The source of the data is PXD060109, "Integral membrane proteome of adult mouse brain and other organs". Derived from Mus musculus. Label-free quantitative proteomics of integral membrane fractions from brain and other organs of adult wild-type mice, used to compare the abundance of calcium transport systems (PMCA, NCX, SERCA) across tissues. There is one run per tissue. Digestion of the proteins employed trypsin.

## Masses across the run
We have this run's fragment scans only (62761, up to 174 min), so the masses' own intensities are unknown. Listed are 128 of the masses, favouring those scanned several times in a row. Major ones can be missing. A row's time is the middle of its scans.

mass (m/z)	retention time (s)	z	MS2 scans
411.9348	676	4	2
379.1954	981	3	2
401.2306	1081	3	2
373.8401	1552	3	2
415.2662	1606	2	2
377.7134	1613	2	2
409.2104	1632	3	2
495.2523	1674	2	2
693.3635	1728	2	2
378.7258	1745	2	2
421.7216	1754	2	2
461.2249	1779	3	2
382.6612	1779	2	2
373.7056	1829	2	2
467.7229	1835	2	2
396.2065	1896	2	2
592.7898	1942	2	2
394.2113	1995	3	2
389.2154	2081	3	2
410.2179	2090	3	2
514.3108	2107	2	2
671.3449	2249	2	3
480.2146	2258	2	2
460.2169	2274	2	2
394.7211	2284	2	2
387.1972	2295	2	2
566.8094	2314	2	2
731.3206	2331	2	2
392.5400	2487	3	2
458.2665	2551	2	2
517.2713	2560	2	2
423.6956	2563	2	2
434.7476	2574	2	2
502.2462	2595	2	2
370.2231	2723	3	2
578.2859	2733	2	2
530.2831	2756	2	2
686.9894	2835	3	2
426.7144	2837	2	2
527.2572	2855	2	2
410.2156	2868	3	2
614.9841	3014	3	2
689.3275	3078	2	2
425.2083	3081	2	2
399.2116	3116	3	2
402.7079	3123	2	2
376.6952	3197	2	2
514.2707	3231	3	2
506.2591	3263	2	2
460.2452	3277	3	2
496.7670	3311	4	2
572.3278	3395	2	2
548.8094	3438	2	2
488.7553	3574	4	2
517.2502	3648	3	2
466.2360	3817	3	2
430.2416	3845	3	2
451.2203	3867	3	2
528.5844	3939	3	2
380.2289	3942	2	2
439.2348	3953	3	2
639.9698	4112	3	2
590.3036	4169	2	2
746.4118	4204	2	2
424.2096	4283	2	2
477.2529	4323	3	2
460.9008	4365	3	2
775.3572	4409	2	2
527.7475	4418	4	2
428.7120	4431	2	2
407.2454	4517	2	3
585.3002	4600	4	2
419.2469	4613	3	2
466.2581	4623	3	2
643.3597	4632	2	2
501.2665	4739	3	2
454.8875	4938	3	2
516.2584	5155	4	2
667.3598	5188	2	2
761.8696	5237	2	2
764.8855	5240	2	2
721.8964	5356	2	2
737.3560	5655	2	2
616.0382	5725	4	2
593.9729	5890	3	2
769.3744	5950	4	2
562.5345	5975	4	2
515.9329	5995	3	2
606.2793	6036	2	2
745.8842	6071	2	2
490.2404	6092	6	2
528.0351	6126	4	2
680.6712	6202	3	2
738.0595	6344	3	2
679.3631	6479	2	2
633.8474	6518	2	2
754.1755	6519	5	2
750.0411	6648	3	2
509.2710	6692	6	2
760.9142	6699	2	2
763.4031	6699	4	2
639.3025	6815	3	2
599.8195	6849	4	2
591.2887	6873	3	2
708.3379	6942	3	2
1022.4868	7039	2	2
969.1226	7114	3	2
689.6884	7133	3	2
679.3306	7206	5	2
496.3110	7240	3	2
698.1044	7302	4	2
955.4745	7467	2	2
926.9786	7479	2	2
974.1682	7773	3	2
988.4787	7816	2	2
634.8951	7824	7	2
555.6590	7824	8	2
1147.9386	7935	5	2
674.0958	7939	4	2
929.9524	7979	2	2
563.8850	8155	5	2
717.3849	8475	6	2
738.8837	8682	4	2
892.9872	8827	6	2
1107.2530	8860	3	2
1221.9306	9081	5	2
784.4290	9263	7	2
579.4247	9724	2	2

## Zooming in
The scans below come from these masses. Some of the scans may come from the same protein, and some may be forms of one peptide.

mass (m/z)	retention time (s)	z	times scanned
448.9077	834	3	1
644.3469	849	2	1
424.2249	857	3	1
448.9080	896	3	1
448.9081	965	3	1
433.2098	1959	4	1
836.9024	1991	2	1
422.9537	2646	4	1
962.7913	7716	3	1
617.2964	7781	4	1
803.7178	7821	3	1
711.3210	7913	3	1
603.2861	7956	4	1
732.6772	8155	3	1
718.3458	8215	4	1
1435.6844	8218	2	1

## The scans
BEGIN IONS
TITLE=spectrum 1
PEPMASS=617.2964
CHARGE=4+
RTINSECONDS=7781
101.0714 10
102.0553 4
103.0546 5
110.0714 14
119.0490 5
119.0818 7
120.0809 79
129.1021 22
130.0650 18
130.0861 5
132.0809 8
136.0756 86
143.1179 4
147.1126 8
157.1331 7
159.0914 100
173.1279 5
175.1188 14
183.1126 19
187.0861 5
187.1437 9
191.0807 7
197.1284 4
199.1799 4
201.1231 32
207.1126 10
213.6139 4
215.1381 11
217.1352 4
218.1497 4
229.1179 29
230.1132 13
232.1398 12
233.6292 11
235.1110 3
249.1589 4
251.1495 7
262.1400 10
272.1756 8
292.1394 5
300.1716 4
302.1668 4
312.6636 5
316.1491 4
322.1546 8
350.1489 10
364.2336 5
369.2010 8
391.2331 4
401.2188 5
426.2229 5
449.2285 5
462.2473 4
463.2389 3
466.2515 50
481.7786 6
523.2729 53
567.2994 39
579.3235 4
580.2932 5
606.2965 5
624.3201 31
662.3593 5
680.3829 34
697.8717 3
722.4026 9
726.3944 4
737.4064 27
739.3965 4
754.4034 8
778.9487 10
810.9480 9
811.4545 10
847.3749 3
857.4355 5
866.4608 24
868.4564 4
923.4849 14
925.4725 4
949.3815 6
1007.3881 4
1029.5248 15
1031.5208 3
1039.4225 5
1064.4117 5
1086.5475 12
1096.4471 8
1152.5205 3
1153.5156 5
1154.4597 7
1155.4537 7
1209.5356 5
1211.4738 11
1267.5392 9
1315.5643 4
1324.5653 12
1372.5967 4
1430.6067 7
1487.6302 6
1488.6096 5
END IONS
Plausible peptides: {"IDSFQYHNDFIYWLTPH[+57.0215]GR": "90%"}
From: Cytochrome P450 4B1 (Cyp4b1, Q64462)
Ion assignments: 159.0914 is immonium W; 136.0756 is immonium Y; 120.0809 is immonium F; 523.2729 is y4; 201.1231 is a2; 624.3201 is y5; 229.1179 is b2; 737.4064 is y6; 110.0714 is immonium H; 923.4849 is y7; 175.1188 is y1; 1086.5475 is y8; 232.1398 is y2; 215.1381 is int LT; 350.1489 is int YW; 101.0714 is immonium Q; 262.1400 is y4^2+; 1267.5392 is b10; 187.1437 is int LT-28; 272.1756 is int WL-28; 322.1546 is int YW-28; 292.1394 is int PH[+57.0215]; 426.2229 is y3; 401.2188 is int WLT; 312.6636 is y5^2+; 213.6139 is y3^2+; 462.2473 is y7^2+; 300.1716 is int WL; 316.1491 is b3; 197.1284 is int LT-18

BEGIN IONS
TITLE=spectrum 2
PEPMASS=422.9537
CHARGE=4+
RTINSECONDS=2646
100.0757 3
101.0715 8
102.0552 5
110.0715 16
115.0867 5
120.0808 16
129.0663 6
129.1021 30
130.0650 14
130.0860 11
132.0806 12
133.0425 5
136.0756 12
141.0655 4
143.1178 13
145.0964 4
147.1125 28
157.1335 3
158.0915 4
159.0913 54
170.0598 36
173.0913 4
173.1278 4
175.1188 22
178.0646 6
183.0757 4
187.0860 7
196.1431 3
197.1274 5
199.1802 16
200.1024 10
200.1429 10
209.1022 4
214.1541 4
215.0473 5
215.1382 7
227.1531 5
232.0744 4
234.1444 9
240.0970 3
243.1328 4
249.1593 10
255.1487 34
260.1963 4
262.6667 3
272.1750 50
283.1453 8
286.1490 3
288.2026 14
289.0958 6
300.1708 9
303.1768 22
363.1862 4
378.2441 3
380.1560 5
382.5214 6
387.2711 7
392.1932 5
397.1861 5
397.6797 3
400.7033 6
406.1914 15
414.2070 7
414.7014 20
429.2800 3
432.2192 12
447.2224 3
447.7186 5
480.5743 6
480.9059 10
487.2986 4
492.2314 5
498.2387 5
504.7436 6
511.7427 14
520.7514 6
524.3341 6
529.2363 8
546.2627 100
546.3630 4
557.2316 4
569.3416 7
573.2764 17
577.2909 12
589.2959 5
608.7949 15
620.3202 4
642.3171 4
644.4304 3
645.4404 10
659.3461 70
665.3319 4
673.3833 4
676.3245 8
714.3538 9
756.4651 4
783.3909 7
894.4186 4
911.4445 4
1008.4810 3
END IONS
Plausible peptides: {"AC[+57.0215]QIAHDH[+15.9949]TDHVIR": "35%", "something else": "65%"}
From: Cytochrome P450 4B1 (Cyp4b1, Q64462), if the peptide is right
Ion assignments: 175.1188 is y1; 573.2764 is y9^2+; 110.0715 is immonium H; 406.1914 is y10^3+; 608.7949 is y10^2+; 288.2026 is y2; 101.0715 is immonium Q; 387.2711 is y3; 524.3341 is y4; 382.5214 is y9^3+; 504.7436 is y8^2+; 133.0425 is immonium C(cam); 232.0744 is b2; 665.3319 is y11^2+; 158.0915 is y1-17; 1008.4810 is y8; 262.6667 is y4^2+

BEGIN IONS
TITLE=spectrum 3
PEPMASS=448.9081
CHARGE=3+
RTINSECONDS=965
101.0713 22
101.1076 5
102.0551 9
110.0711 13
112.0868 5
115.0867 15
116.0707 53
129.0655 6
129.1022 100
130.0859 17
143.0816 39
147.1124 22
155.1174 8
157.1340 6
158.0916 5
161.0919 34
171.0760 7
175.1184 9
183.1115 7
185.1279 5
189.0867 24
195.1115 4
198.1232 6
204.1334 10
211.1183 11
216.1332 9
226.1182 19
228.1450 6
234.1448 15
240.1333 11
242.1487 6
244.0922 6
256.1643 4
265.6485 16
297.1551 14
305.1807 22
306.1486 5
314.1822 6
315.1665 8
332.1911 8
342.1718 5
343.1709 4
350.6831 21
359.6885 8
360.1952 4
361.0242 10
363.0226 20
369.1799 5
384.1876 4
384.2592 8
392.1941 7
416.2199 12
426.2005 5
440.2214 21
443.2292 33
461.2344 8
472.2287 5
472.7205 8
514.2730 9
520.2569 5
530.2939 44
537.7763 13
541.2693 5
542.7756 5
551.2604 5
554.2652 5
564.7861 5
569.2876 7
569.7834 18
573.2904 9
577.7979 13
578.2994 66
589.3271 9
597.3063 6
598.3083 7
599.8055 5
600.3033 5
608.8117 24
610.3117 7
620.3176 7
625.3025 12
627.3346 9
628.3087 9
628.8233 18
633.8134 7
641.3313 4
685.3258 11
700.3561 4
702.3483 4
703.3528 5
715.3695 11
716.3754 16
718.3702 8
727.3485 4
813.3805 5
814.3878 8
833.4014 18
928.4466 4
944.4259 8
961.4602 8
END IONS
Plausible peptides: none found

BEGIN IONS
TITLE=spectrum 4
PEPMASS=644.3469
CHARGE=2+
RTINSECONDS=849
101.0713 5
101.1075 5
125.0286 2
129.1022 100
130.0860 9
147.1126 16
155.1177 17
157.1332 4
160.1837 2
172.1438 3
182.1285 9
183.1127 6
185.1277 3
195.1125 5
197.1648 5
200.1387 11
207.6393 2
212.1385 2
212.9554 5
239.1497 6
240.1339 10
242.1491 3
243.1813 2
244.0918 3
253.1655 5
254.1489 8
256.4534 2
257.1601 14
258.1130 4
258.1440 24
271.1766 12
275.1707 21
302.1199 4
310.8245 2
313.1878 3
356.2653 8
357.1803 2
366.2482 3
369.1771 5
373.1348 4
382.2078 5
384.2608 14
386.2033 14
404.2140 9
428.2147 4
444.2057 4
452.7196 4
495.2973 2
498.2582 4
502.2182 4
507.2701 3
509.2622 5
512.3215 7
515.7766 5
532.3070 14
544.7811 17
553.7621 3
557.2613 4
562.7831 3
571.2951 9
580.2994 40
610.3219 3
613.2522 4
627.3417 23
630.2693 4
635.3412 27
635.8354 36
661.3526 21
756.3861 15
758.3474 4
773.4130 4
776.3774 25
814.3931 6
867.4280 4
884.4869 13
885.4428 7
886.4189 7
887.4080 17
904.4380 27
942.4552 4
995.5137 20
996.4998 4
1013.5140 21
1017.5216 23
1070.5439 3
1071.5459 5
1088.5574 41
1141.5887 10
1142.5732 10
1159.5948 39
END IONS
Plausible peptides: {"KAALQDEKEQK": "99%"}
From: Cytochrome P450 4B1 (Cyp4b1, Q64462)
Ion assignments: 129.1022 is y1-18; 1088.5574 is y9; 580.2994 is y10^2+; 1159.5948 is y10; 635.8354 is precursor-17^2+; 635.3412 is precursor-18^2+; 904.4380 is y7; 776.3774 is y6; 258.1440 is y2-17; 627.3417 is b6; 1017.5216 is y8; 1013.5140 is b9; 661.3526 is y5; 275.1707 is y2; 995.5137 is b9-18; 544.7811 is y9^2+; 887.4080 is y7-17; 147.1126 is y1; 756.3861 is b7; 386.2033 is y3-18; 257.1601 is y2-18; 532.3070 is y4; 384.2608 is b4; 884.4869 is b8; 271.1766 is b3; 200.1387 is b2; 1141.5887 is b10; 1142.5732 is y10-17; 571.2951 is b10^2+; 404.2140 is y3; 130.0860 is y1-17; 182.1285 is b2-18; 254.1489 is b3-17; 356.2653 is a4; 886.4189 is y7-18; 512.3215 is b5; 183.1127 is b2-17; 253.1655 is b3-18; 101.0713 is immonium Q; 101.1075 is a1; 509.2622 is y8^2+; 498.2582 is b9-18^2+; 996.4998 is b9-17; 157.1332 is int AL-28; 452.7196 is y7^2+; 444.2057 is y7-17^2+; 373.1348 is int QDE; 428.2147 is int ALQD; 185.1277 is int AL; 1070.5439 is y9-18; 313.1878 is int ALQ; 562.7831 is b10-17^2+; 242.1491 is int LQ; 172.1438 is a2; 507.2701 is b9^2+; 244.0918 is int QD; 366.2482 is b4-18; 610.3219 is b6-17; 495.2973 is b5-17; 243.1813 is a3

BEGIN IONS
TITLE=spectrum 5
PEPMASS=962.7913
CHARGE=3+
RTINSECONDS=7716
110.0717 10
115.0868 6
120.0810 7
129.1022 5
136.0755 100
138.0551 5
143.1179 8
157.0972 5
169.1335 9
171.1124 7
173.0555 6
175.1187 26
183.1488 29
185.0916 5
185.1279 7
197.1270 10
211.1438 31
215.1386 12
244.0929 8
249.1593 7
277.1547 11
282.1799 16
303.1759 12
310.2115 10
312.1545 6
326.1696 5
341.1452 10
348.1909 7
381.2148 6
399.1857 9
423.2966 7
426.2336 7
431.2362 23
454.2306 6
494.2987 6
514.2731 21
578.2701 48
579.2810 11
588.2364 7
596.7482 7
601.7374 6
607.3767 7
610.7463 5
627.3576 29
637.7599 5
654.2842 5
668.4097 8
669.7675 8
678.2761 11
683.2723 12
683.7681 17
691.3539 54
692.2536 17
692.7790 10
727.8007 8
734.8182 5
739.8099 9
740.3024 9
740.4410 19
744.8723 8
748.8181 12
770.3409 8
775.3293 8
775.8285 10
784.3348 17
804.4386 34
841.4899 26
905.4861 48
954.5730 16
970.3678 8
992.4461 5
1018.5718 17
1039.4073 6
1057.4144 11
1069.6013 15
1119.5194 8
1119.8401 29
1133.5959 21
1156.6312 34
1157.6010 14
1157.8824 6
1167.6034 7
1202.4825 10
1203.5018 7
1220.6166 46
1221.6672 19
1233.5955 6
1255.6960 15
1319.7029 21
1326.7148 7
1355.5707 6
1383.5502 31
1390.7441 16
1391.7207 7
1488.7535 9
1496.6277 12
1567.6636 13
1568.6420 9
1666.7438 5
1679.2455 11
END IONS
Plausible peptides: {"GDSGLSHSDNSYYLAVSDLTLLM[+15.9949]QQR": "99%"}
From: Cytochrome P450 4B1 (Cyp4b1, Q64462)
Ion assignments: 136.0755 is immonium Y; 691.3539 is y5; 578.2701 is y4; 905.4861 is y7; 804.4386 is y6; 1156.6312 is y10-64; 1383.5502 is b13; 627.3576 is y5-64; 175.1187 is y1; 841.4899 is y7-64; 431.2362 is y3; 514.2731 is y4-64; 1319.7029 is y11; 1133.5959 is y9; 740.4410 is y6-64; 784.3348 is b15^2+; 683.7681 is b13-17^2+; 1018.5718 is y8; 954.5730 is y8-64; 1390.7441 is y12; 1069.6013 is y9-64; 1255.6960 is y11-64; 1567.6636 is b15; 215.1386 is int LT; 303.1759 is y2; 748.8181 is b14^2+; 683.2723 is b13-18^2+; 1496.6277 is b14; 277.1547 is int YL; 1057.4144 is b11; 775.8285 is b15-17^2+; 110.0717 is immonium H; 197.1270 is int LT-18; 739.8099 is b14-18^2+; 740.3024 is b14-17^2+; 775.3293 is b15-18^2+; 143.1179 is int GL-28; 348.1909 is int YLA; 249.1593 is int YL-28; 185.1279 is int LA; 171.1124 is int GL; 601.7374 is b12-18^2+; 1039.4073 is b11-18; 173.0555 is b2; 654.2842 is b7; 610.7463 is b12^2+; 1666.7438 is b16

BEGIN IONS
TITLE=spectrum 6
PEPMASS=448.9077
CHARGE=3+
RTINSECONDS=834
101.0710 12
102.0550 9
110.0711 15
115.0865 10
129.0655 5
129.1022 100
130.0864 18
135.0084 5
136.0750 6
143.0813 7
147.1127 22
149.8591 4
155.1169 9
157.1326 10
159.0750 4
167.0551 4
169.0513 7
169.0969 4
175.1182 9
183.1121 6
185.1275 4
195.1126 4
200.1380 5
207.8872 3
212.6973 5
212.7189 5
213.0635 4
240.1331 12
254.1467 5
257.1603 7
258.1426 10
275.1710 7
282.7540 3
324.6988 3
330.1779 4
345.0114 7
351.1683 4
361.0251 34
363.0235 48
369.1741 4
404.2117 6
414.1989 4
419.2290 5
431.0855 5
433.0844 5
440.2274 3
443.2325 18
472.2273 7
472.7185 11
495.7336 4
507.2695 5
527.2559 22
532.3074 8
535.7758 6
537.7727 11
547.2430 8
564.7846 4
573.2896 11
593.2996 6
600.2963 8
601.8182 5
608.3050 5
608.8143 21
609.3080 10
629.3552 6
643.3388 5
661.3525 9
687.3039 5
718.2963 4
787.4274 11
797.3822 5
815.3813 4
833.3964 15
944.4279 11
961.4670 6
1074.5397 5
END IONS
Compared with scan 4, this peptide measures about 57.02 Da heavier. Recurring here: that scan's b2, y1, y2, y3, y4 and y5. Moved by the same mass, divided by the ion's charge: scan 4's b9^2+ to 535.7758, y6 to 833.3964, y7 to 961.4670, y8 to 1074.5397, y8^2+ to 537.7727.
Plausible peptides: {"KAALQD[+57.0215]EKEQK": "75%", "something else": "25%"}
From: Cytochrome P450 4B1 (Cyp4b1, Q64462), if the peptide is right
Ion assignments: 129.1022 is y1-18; 147.1127 is y1; 527.2559 is b9-17^2+; 608.8143 is y10^2+; 443.2325 is precursor-17^3+; 130.0864 is y1-17; 833.3964 is y6; 101.0710 is immonium Q; 537.7727 is y8^2+; 573.2896 is y9^2+; 472.7185 is y7-17^2+; 944.4279 is y7-17; 258.1426 is y2-17; 102.0550 is immonium E; 661.3525 is y5; 600.2963 is y10-17^2+; 532.3074 is y4; 472.2273 is y7-18^2+; 257.1603 is y2-18; 275.1710 is y2; 961.4670 is y7; 535.7758 is b9^2+; 183.1121 is b2-17; 404.2117 is y3; 200.1380 is b2; 1074.5397 is y8; 643.3388 is y5-18; 254.1467 is b3-17; 564.7846 is y9-17^2+; 414.1989 is int LQD[+57.0215]; 815.3813 is y6-18

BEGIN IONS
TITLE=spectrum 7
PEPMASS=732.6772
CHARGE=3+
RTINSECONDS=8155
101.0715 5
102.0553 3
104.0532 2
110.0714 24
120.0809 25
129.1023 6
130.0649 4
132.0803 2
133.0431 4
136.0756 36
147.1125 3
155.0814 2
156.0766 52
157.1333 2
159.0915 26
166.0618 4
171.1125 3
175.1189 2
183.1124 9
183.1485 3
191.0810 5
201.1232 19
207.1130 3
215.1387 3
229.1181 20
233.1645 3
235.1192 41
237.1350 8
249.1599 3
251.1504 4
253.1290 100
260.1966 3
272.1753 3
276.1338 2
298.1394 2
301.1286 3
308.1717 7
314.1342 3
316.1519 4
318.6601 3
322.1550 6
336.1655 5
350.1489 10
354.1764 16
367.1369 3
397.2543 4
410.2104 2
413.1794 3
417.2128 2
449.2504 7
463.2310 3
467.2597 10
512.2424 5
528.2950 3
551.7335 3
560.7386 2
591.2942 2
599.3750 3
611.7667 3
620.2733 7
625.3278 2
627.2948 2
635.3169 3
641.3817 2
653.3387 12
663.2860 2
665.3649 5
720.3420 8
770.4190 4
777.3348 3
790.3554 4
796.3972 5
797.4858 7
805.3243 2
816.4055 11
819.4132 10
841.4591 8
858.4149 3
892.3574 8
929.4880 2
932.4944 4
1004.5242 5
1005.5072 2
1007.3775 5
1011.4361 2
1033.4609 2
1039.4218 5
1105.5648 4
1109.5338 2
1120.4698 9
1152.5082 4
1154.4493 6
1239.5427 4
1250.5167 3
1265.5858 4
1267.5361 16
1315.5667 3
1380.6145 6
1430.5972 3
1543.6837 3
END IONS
Against scan 1, this peptide measures about 270.15 Da lighter. Shared peaks include that scan's b2, b3 and b10. Shifted by that mass: scan 1's y3 to 156.0766 (y1 here), y4 to 253.1290 (y2 here), y5 to 354.1764 (y3 here), y6 to 467.2597 (y4 here), y7 to 653.3387 (y5 here).
Plausible peptides: {"IDSFQYHNDFIYWLTPH": "99%"}
From: Cytochrome P450 4B1 (Cyp4b1, Q64462)
Ion assignments: 253.1290 is y2; 156.0766 is y1; 235.1192 is y2-18; 136.0756 is immonium Y; 159.0915 is immonium W; 120.0809 is immonium F; 110.0714 is immonium H; 229.1181 is b2; 201.1232 is a2; 1267.5361 is b10; 354.1764 is y3; 653.3387 is y5; 816.4055 is y6; 467.2597 is y4; 350.1489 is int YW; 1120.4698 is b9; 449.2504 is y4-18; 1380.6145 is b11; 322.1550 is int YW-28; 101.0715 is immonium Q; 336.1655 is y3-18; 1239.5427 is a10; 316.1519 is b3; 367.1369 is int HND; 1543.6837 is b12; 215.1387 is int LT; 301.1286 is int YH; 1250.5167 is b10-17; 463.2310 is int IYW; 551.7335 is b9-18^2+; 298.1394 is b3-18; 276.1338 is int FQ; 929.4880 is y7; 1033.4609 is y16-17^2+; 560.7386 is b9^2+

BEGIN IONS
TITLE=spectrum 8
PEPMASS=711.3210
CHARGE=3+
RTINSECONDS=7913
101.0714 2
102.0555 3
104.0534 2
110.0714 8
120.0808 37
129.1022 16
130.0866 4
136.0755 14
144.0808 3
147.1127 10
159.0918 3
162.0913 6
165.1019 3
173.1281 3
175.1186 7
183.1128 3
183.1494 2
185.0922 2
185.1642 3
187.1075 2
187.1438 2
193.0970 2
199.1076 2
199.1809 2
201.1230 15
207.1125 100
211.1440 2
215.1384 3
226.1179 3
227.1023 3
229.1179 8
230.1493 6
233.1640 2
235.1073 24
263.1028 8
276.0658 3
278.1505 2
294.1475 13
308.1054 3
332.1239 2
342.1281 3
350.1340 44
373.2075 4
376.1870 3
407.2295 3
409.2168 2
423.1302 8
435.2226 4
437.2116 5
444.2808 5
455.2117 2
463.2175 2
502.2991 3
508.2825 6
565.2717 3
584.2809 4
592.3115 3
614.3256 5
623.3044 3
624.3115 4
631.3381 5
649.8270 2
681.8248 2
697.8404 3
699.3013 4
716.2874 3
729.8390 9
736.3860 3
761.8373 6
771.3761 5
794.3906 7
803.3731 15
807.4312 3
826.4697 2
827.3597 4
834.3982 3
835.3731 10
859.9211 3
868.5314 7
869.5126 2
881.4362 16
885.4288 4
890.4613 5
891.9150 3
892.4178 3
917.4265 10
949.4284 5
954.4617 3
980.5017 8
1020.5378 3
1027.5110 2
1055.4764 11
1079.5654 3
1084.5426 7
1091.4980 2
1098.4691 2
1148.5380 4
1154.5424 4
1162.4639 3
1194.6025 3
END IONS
Plausible peptides: {"SFDIFC[+57.0215]DVGHM[+15.9949]ALDTLM[+15.9949]K": "99%"}
From: Cytochrome P450 4B1 (Cyp4b1, Q64462)
Ion assignments: 207.1125 is a2; 350.1340 is b3; 120.0808 is immonium F; 235.1073 is b2; 129.1022 is y1-18; 201.1230 is int DI-28; 803.3731 is y14-64^2+; 294.1475 is y2; 917.4265 is y16-64^2+; 835.3731 is y14^2+; 147.1127 is y1; 729.8390 is y13-64^2+; 263.1028 is int FD; 229.1179 is int DI; 110.0714 is immonium H; 423.1302 is int FC[+57.0215]D; 1084.5426 is y10-64; 508.2825 is y4; 230.1493 is y2-64; 761.8373 is y13^2+; 949.4284 is y16^2+; 444.2808 is y4-64; 890.4613 is y8-64; 130.0866 is y1-17; 624.3115 is y11^2+; 435.2226 is a4; 1148.5380 is y10; 954.4617 is y8; 892.4178 is y15^2+ isotope; 308.1054 is int FC[+57.0215]; 215.1384 is int TL; 407.2295 is y3; 276.0658 is int C[+57.0215]D; 376.1870 is int FDI; 736.3860 is y6; 592.3115 is y11-64^2+; 807.4312 is y7; 891.9150 is y15^2+; 623.3044 is y5; 332.1239 is b3-18; 681.8248 is y12^2+; 463.2175 is b4; 187.1438 is int TL-28; 104.0534 is immonium M; 649.8270 is y12-64^2+

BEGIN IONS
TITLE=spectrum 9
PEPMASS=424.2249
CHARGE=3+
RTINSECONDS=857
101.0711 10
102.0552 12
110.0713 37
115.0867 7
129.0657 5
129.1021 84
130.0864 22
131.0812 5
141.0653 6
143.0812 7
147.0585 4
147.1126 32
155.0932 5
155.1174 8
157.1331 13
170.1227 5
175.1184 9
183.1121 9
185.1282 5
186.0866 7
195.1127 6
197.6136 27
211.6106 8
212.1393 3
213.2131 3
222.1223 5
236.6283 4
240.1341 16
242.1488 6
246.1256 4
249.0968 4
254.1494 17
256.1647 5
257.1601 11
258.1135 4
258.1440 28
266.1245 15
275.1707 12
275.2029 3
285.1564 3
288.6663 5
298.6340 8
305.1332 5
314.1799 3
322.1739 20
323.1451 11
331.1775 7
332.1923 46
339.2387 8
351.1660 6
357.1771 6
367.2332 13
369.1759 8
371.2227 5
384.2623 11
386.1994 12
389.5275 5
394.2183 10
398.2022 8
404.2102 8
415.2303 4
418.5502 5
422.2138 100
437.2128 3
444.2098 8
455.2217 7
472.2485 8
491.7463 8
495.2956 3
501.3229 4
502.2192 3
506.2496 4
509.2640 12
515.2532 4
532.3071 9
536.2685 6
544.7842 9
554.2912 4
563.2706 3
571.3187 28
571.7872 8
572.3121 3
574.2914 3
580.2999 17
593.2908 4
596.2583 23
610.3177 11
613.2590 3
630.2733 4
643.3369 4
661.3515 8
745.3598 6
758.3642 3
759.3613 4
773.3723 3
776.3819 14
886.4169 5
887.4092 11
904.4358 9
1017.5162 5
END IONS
Plausible peptides: no peptide assigned

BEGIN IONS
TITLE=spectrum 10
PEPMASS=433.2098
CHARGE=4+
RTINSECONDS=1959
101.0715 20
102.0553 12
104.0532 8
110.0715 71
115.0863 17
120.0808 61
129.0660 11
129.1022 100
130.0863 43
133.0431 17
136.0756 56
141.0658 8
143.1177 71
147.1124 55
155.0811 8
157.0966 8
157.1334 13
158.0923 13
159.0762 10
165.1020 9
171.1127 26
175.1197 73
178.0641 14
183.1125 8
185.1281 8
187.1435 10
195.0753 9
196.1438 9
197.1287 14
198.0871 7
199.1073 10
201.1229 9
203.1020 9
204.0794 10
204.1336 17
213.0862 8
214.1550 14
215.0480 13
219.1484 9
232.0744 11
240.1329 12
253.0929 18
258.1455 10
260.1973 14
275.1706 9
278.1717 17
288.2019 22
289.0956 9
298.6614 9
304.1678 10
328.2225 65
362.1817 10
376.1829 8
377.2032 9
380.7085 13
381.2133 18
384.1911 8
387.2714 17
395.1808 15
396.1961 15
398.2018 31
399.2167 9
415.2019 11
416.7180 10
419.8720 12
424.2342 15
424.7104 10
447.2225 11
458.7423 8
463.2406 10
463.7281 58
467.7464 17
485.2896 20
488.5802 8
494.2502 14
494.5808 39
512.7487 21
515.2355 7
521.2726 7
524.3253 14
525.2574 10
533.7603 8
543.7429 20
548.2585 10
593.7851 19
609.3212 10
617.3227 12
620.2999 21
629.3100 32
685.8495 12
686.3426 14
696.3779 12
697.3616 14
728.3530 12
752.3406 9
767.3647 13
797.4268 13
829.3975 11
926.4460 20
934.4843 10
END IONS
Plausible peptides: {"AC[+57.0215]QIAHDHTD[+57.0215]HVIR": "70%", "AC[+57.0215]QIAHDHTDH[+57.0215]VIR": "20%"}
These differ only in where the modification sits.
From: Cytochrome P450 4B1 (Cyp4b1, Q64462)
Ion assignments (top candidate): 175.1197 is y1; 110.0715 is immonium H; 629.3100 is y10^2+; 288.2019 is y2; 620.2999 is y10-18^2+; 101.0715 is immonium Q; 593.7851 is y9^2+; 133.0431 is immonium C(cam); 387.2714 is y3; 467.7464 is y7^2+; 396.1961 is y9^3+; 524.3253 is y4; 797.4268 is y6; 158.0923 is y1-17; 685.8495 is y11^2+; 696.3779 is y5; 419.8720 is y10^3+; 232.0744 is b2; 525.2574 is y8^2+; 934.4843 is y7; 204.0794 is a2; 399.2167 is y6^2+; 458.7423 is y7-18^2+

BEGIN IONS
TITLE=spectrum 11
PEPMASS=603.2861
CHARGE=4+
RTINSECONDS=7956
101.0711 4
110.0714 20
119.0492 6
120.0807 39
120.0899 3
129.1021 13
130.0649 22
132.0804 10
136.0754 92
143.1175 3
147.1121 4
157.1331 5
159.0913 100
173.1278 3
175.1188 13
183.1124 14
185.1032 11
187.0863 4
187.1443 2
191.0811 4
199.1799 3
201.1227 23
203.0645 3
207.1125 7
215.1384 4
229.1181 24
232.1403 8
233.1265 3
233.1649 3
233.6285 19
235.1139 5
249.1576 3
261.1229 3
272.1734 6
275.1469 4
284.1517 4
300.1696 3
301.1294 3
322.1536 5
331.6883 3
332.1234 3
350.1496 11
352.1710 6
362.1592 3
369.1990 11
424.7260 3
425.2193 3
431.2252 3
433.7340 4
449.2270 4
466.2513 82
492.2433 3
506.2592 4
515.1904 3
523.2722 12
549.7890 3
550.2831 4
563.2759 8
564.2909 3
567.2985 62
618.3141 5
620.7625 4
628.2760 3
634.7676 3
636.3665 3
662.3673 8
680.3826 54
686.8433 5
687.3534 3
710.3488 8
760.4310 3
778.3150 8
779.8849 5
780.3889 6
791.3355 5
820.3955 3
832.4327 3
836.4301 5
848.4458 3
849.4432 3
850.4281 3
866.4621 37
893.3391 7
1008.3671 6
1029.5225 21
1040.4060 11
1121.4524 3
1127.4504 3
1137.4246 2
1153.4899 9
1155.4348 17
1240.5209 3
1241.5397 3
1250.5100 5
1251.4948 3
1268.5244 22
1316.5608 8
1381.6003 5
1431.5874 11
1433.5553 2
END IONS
Against scan 1, the neutral mass is about 56.04 Da lighter. Recurring here: that scan's b2, y1 and y2.
Plausible peptides: {"IDSFQYHN[+0.9840]DFIYWLTPHGR": "65%", "IDSFQ[+0.9840]YHNDFIYWLTPHGR": "30%"}
These differ only in where the modification sits.
From: Cytochrome P450 4B1 (Cyp4b1, Q64462)
Ion assignments (top candidate): 159.0913 is immonium W; 136.0754 is immonium Y; 466.2513 is y4; 567.2985 is y5; 680.3826 is y6; 120.0807 is immonium F; 866.4621 is y7; 229.1181 is b2; 201.1227 is a2; 1268.5244 is b10; 1029.5225 is y8; 110.0714 is immonium H; 233.6285 is y4^2+; 175.1188 is y1; 350.1496 is int YW; 185.1032 is y3^2+; 369.1990 is y3; 232.1403 is y2; 662.3673 is y6-18; 272.1734 is int WL-28; 352.1710 is y3-17; 322.1536 is int YW-28; 1250.5100 is b10-18; 1381.6003 is b11; 101.0711 is immonium Q; 449.2270 is y4-17; 215.1384 is int LT; 284.1517 is y5^2+; 433.7340 is y7^2+; 275.1469 is y5-18^2+; 506.2592 is y8-18^2+; 1240.5209 is a10; 300.1696 is int WL; 515.1904 is int HN[+0.9840]DF; 849.4432 is y7-17; 1121.4524 is b9; 425.2193 is y7-17^2+; 1251.4948 is b10-17; 848.4458 is y7-18; 301.1294 is int YH; 634.7676 is b10^2+; 331.6883 is y6-18^2+; 203.0645 is int DS; 424.7260 is y7-18^2+; 187.1443 is int LT-28

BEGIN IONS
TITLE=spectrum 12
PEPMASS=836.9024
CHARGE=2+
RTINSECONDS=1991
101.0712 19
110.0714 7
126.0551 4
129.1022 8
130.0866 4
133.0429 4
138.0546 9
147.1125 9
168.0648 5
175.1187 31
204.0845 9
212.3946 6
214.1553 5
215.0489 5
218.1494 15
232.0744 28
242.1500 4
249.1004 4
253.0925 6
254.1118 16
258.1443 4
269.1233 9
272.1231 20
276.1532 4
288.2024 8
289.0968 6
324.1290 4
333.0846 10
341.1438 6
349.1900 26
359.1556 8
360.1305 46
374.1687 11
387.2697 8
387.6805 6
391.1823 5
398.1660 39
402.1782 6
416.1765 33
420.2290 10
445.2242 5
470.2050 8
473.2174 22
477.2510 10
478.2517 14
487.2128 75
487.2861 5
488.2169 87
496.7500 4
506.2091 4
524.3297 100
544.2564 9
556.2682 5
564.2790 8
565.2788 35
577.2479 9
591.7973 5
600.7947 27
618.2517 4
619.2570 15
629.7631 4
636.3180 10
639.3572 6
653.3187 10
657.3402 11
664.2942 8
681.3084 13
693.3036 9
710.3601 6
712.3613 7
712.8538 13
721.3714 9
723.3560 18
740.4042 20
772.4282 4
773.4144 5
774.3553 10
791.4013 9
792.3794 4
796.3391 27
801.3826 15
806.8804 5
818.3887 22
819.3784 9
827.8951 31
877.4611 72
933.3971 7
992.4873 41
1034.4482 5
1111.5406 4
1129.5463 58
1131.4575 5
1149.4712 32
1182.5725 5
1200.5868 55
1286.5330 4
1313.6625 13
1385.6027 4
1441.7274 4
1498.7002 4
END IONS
Plausible peptides: {"AC[+57.0215]QIAHDHTDHVIR": "99%"}
From: Cytochrome P450 4B1 (Cyp4b1, Q64462)
Ion assignments: 524.3297 is y4; 877.4611 is y7; 1129.5463 is y9; 1200.5868 is y10; 360.1305 is b3; 992.4873 is y8; 565.2788 is y9^2+; 1149.4712 is b10; 175.1187 is y1; 827.8951 is precursor-18^2+; 232.0744 is b2; 600.7947 is y10^2+; 796.3391 is b7; 473.2174 is b4; 740.4042 is y6; 101.0712 is immonium Q; 801.3826 is y13^2+; 712.8538 is y12-17^2+; 681.3084 is b6; 1313.6625 is y11; 657.3402 is y11^2+; 653.3187 is a6; 693.3036 is b12^2+; 544.2564 is b5; 721.3714 is y12^2+; 664.2942 is b6-17; 288.2024 is y2; 387.2697 is y3; 712.3613 is y12-18^2+; 110.0714 is immonium H; 933.3971 is b8; 289.0968 is int C[+57.0215]Q; 639.3572 is y5; 402.1782 is int C[+57.0215]QI; 253.0925 is int HD; 445.2242 is a4; 556.2682 is y9-18^2+; 1034.4482 is b9; 1131.4575 is b10-18; 214.1553 is int QI-28; 591.7973 is y10-18^2+; 1182.5725 is y10-18; 324.1290 is int AHD; 133.0429 is immonium C(cam); 1286.5330 is b11; 1441.7274 is y12; 1111.5406 is y9-18; 242.1500 is int QI; 1498.7002 is b13; 792.3794 is y13-18^2+; 1385.6027 is b12; 496.7500 is y8^2+

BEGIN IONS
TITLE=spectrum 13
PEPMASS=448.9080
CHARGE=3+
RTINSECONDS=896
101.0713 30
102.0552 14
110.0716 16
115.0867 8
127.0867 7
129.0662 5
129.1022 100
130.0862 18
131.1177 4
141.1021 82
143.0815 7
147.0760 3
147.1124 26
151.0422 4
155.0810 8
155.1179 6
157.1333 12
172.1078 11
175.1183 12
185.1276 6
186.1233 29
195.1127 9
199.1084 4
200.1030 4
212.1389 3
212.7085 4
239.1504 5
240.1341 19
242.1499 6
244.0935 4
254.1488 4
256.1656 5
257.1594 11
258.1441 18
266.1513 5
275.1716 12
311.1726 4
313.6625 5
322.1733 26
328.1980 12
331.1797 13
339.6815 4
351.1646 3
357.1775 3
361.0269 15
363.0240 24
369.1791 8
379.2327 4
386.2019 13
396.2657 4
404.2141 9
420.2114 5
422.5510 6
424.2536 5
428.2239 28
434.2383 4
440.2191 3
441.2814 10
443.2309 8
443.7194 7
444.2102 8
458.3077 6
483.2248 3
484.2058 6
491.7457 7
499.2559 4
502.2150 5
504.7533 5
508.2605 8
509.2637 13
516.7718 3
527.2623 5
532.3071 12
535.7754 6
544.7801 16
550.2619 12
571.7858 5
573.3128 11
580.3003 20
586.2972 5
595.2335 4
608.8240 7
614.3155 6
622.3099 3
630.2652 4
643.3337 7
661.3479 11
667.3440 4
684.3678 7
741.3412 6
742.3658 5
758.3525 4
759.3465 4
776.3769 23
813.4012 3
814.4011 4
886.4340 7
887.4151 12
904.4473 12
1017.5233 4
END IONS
Relative to scan 4, this peptide measures about 57.02 Da heavier. The peaks in common include scan 4's y4, y5, y6, y7, y8, y8^2+, y9^2+ and y10^2+. Moved by the same mass: that scan's b2 to 257.1594, b3 to 328.1980, b4 to 441.2814, b6 to 684.3678, b7 to 813.4012.
Plausible peptides: {"[+57.0215]-KAALQDEKEQK": "80%", "K[+57.0215]AALQDEKEQK": "10%"}
These differ only in where the modification sits.
From: Cytochrome P450 4B1 (Cyp4b1, Q64462)
Ion assignments (top candidate): 129.1022 is y1-18; 101.0713 is immonium Q; 186.1233 is b1; 147.1124 is y1; 322.1733 is y5-18^2+; 776.3769 is y6; 580.3003 is y10^2+; 240.1341 is b2-17; 130.0862 is y1-17; 258.1441 is y2-17; 544.7801 is y9^2+; 102.0552 is immonium E; 386.2019 is y3-18; 509.2637 is y8^2+; 331.1797 is y5^2+; 904.4473 is y7; 328.1980 is b3; 275.1716 is y2; 532.3071 is y4; 887.4151 is y7-17; 157.1333 is int AL-28; 257.1594 is b2; 661.3479 is y5; 441.2814 is b4; 404.2141 is y3; 444.2102 is y7-17^2+; 115.0867 is int AA-28; 443.2309 is precursor-17^3+; 684.3678 is b6; 886.4340 is y7-18; 143.0815 is int AA; 443.7194 is y7-18^2+; 643.3337 is y5-18; 535.7754 is b9^2+; 185.1276 is int AL; 242.1499 is int LQ; 239.1504 is b2-18; 256.1656 is int AAL; 502.2150 is int DEKE; 527.2623 is b9-17^2+; 571.7858 is y10-17^2+; 424.2536 is b4-17; 244.0935 is int QD; 311.1726 is b3-17; 759.3465 is y6-17; 667.3440 is b6-17; 1017.5233 is y8; 212.1389 is b4-18^2+; 357.1775 is int LQD; 813.4012 is b7

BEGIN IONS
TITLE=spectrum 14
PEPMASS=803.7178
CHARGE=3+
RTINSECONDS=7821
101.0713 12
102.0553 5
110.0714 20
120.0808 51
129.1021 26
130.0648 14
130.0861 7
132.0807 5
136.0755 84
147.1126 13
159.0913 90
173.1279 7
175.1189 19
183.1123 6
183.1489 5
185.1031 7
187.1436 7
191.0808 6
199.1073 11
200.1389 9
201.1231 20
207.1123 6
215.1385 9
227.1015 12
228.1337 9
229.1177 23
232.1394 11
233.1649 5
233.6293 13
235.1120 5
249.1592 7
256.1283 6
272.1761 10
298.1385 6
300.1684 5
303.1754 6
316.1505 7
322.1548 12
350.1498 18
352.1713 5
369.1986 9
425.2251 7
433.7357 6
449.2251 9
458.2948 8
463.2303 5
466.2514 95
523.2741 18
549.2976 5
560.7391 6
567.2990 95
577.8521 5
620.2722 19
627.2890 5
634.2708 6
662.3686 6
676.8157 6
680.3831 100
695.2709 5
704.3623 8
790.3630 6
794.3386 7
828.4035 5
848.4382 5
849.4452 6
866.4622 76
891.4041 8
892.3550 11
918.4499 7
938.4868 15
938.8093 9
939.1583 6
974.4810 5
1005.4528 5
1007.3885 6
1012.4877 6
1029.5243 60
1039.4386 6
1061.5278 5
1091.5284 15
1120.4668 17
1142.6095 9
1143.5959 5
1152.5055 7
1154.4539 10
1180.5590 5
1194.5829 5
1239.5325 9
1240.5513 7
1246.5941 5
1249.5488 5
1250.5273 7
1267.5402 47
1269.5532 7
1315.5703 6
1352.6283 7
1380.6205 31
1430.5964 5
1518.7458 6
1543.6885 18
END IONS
Relative to scan 1, this peptide measures about 57.02 Da lighter. Recurring here: scan 1's b2, b3, b10, y1 and y2. Shifted by that mass, divided by the ion's charge: that scan's y3 to 369.1986, y3^2+ to 185.1031, y4 to 466.2514, y4^2+ to 233.6293, y5 to 567.2990.
Plausible peptides: {"IDSFQYHNDFIYWLTPHGR": "99%"}
From: Cytochrome P450 4B1 (Cyp4b1, Q64462)
Ion assignments: 680.3831 is y6; 567.2990 is y5; 466.2514 is y4; 159.0913 is immonium W; 136.0755 is immonium Y; 866.4622 is y7; 1029.5243 is y8; 120.0808 is immonium F; 1267.5402 is b10; 1380.6205 is b11; 229.1177 is b2; 201.1231 is a2; 110.0714 is immonium H; 175.1189 is y1; 350.1498 is int YW; 1543.6885 is b12; 1120.4668 is b9; 233.6293 is y4^2+; 101.0713 is immonium Q; 322.1548 is int YW-28; 232.1394 is y2; 199.1073 is int TP; 272.1761 is int WL-28; 449.2251 is y4-17; 215.1385 is int LT; 1142.6095 is y9; 369.1986 is y3; 891.4041 is b7; 187.1436 is int LT-28; 316.1505 is b3; 425.2251 is y7-17^2+; 185.1031 is y3^2+; 1352.6283 is a11; 560.7391 is b9^2+; 634.2708 is b10^2+; 298.1385 is b3-18; 433.7357 is y7^2+; 1518.7458 is y12; 662.3686 is y6-18; 300.1684 is int WL; 828.4035 is y13^2+; 463.2303 is int IYW; 352.1713 is y3-17

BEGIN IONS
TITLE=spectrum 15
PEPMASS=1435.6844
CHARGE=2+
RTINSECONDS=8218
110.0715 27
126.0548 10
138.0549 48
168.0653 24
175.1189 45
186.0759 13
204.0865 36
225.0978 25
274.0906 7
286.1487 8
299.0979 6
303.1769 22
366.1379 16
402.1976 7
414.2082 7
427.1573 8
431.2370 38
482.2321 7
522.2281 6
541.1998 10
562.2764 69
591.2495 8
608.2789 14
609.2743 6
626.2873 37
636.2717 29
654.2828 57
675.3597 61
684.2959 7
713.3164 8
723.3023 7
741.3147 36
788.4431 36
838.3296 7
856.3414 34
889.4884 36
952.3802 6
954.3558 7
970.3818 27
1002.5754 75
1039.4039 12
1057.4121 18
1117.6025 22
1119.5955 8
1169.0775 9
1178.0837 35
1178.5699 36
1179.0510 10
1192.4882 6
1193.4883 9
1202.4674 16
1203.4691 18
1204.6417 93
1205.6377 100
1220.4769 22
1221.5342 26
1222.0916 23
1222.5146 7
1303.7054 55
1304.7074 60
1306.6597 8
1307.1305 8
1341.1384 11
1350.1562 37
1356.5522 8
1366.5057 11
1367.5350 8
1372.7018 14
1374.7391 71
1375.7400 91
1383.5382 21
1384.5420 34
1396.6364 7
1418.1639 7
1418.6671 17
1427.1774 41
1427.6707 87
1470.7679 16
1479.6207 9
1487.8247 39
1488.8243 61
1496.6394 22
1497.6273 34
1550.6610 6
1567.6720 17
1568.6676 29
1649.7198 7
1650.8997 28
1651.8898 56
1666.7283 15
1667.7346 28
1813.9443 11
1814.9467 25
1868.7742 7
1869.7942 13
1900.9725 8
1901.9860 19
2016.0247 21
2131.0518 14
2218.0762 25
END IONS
Compared with scan 5, the neutral mass is about 16.00 Da lighter. The peaks in common include that scan's b11, b13, b14, b15, b16, y1, y2 and y3. Moved by the same mass: scan 5's y4 to 562.2764, y5 to 675.3597, y6 to 788.4431, y7 to 889.4884, y8 to 1002.5754.
Plausible peptides: {"GDSGLSHSDNSYYLAVSDLTLLMQQR": "99%"}
From: Cytochrome P450 4B1 (Cyp4b1, Q64462)
Ion assignments: 1205.6377 is y10 isotope; 1204.6417 is y10; 1375.7400 is y12 isotope; 1427.6707 is precursor-17^2+ isotope; 1002.5754 is y8; 1374.7391 is y12; 562.2764 is y4; 675.3597 is y5; 1488.8243 is y13 isotope; 1304.7074 is y11 isotope; 654.2828 is b7; 1303.7054 is y11; 175.1189 is y1; 1427.1774 is precursor-17^2+; 1487.8247 is y13; 431.2370 is y3; 626.2873 is a7; 741.3147 is b8; 788.4431 is y6; 889.4884 is y7; 1384.5420 is b13 isotope; 856.3414 is b9; 636.2717 is b7-18; 1568.6676 is b15 isotope; 1667.7346 is b16 isotope; 1650.8997 is y14; 110.0715 is immonium H; 970.3818 is b10; 225.0978 is int SH; 1220.4769 is b12; 303.1769 is y2; 1117.6025 is y9; 1496.6394 is b14; 1383.5382 is b13; 1057.4121 is b11; 1203.4691 is b12-18 isotope; 1567.6720 is b15; 1202.4674 is b12-18; 1666.7283 is b16; 1039.4039 is b11-18; 1813.9443 is y15; 1341.1384 is y24-17^2+; 1366.5057 is b13-17; 713.3164 is a8; 286.1487 is y2-17; 1900.9725 is y16; 427.1573 is int SHSD; 1649.7198 is b16-17; 723.3023 is b8-18; 838.3296 is b9-18; 414.2082 is y3-17; 1868.7742 is b18; 299.0979 is b4-18; 1192.4882 is a12; 952.3802 is b10-18

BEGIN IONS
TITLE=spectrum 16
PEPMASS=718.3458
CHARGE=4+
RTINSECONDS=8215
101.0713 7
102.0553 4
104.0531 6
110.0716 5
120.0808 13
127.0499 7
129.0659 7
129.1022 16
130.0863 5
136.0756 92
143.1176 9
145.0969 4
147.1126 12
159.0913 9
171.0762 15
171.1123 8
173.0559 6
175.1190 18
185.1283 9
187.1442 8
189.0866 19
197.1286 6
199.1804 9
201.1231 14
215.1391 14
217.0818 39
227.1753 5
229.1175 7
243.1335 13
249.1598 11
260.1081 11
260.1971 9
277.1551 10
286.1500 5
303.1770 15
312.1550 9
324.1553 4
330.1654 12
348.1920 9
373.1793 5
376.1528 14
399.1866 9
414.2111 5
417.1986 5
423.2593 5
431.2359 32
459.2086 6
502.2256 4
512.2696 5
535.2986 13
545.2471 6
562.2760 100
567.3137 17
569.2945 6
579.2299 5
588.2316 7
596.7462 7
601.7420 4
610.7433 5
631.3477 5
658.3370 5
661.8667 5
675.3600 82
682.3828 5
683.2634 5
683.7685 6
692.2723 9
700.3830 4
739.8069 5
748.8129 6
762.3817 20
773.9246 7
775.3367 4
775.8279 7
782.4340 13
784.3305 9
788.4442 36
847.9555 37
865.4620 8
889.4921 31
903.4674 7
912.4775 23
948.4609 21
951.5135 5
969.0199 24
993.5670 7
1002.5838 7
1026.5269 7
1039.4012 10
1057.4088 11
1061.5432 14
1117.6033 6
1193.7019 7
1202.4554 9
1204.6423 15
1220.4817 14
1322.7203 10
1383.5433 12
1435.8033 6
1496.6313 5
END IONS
Same neutral mass as scan 15, at another charge and at about the same time. Shared peaks include that scan's y3, y4, y5, y6, y7, y8, y9 and y10.
Plausible peptides: {"GDSGLSHSDNSYYLAVSDLTLLMQQR": "99%"}
From: Cytochrome P450 4B1 (Cyp4b1, Q64462)
Ion assignments: 562.2760 is y4; 136.0756 is immonium Y; 675.3600 is y5; 788.4442 is y6; 431.2359 is y3; 889.4921 is y7; 175.1190 is y1; 1204.6423 is y10; 303.1770 is y2; 215.1391 is int LT; 1220.4817 is b12; 201.1231 is int LS; 1383.5433 is b13; 1057.4088 is b11; 260.1081 is int MQ; 249.1598 is int YL-28; 1039.4012 is b11-18; 277.1551 is int YL; 143.1176 is int GL-28; 185.1283 is int LA; 348.1920 is int YLA; 199.1804 is int LL-28; 784.3305 is b15^2+; 692.2723 is b13^2+; 187.1442 is int LT-28; 171.1123 is int GL; 1002.5838 is y8; 229.1175 is int DL; 775.8279 is b15-17^2+; 101.0713 is immonium Q; 173.0559 is b2; 748.8129 is b14^2+; 104.0531 is immonium M; 545.2471 is y4-17; 197.1286 is int LT-18; 1117.6033 is y9; 683.7685 is b13-17^2+; 417.1986 is int SDLT; 286.1500 is y2-17; 110.0716 is immonium H; 227.1753 is int LL; 1496.6313 is b14; 658.3370 is y5-17; 610.7433 is b12^2+; 739.8069 is b14-18^2+; 683.2634 is b13-18^2+; 414.2111 is y3-17; 601.7420 is b12-18^2+; 775.3367 is b15-18^2+
Probable co-eluting peptide: TDLEMQIESLKEELAYLK, charge 3, m/z 718.37; its peaks: 147.1126 is y1; 217.0818 is b2; 260.1971 is y2; 330.1654 is b3; 423.2593 is y3; 459.2086 is b4; 865.4620 is y7; 993.5670 is y8; 1322.7203 is y11; 1435.8033 is y12

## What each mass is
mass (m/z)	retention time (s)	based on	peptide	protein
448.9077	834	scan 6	KAALQD[+57.0215]EKEQK (uncertain)	Cyp4b1, if the peptide is right
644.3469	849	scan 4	KAALQDEKEQK	Cyp4b1
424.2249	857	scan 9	unlabelled	-
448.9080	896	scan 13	[+57.0215]-KAALQDEKEQK (site uncertain)	Cyp4b1
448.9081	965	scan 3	unlabelled	-
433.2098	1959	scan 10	AC[+57.0215]QIAHDHTD[+57.0215]HVIR (site uncertain)	Cyp4b1
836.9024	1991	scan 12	AC[+57.0215]QIAHDHTDHVIR	Cyp4b1
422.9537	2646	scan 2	AC[+57.0215]QIAHDH[+15.9949]TDHVIR (only a guess)	Cyp4b1, if the peptide is right
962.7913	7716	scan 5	GDSGLSHSDNSYYLAVSDLTLLM[+15.9949]QQR	Cyp4b1
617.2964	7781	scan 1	IDSFQYHNDFIYWLTPH[+57.0215]GR	Cyp4b1
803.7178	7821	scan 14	IDSFQYHNDFIYWLTPHGR	Cyp4b1
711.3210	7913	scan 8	SFDIFC[+57.0215]DVGHM[+15.9949]ALDTLM[+15.9949]K	Cyp4b1
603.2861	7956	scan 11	IDSFQYHN[+0.9840]DFIYWLTPHGR (site uncertain)	Cyp4b1
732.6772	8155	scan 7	IDSFQYHNDFIYWLTPH	Cyp4b1
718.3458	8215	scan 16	GDSGLSHSDNSYYLAVSDLTLLMQQR	Cyp4b1
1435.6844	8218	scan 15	GDSGLSHSDNSYYLAVSDLTLLMQQR	Cyp4b1

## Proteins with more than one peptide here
- Scans 1, 4, 5, 7, 8, 10, 11, 12, 13, 14, 15 and 16: 6 peptides of Cytochrome P450 4B1 (Cyp4b1, Q64462). These scans cover residues 177-194, 200-244, 249-262 and 265-275 of its 511 residues. Scans 2 and 6 may belong here too.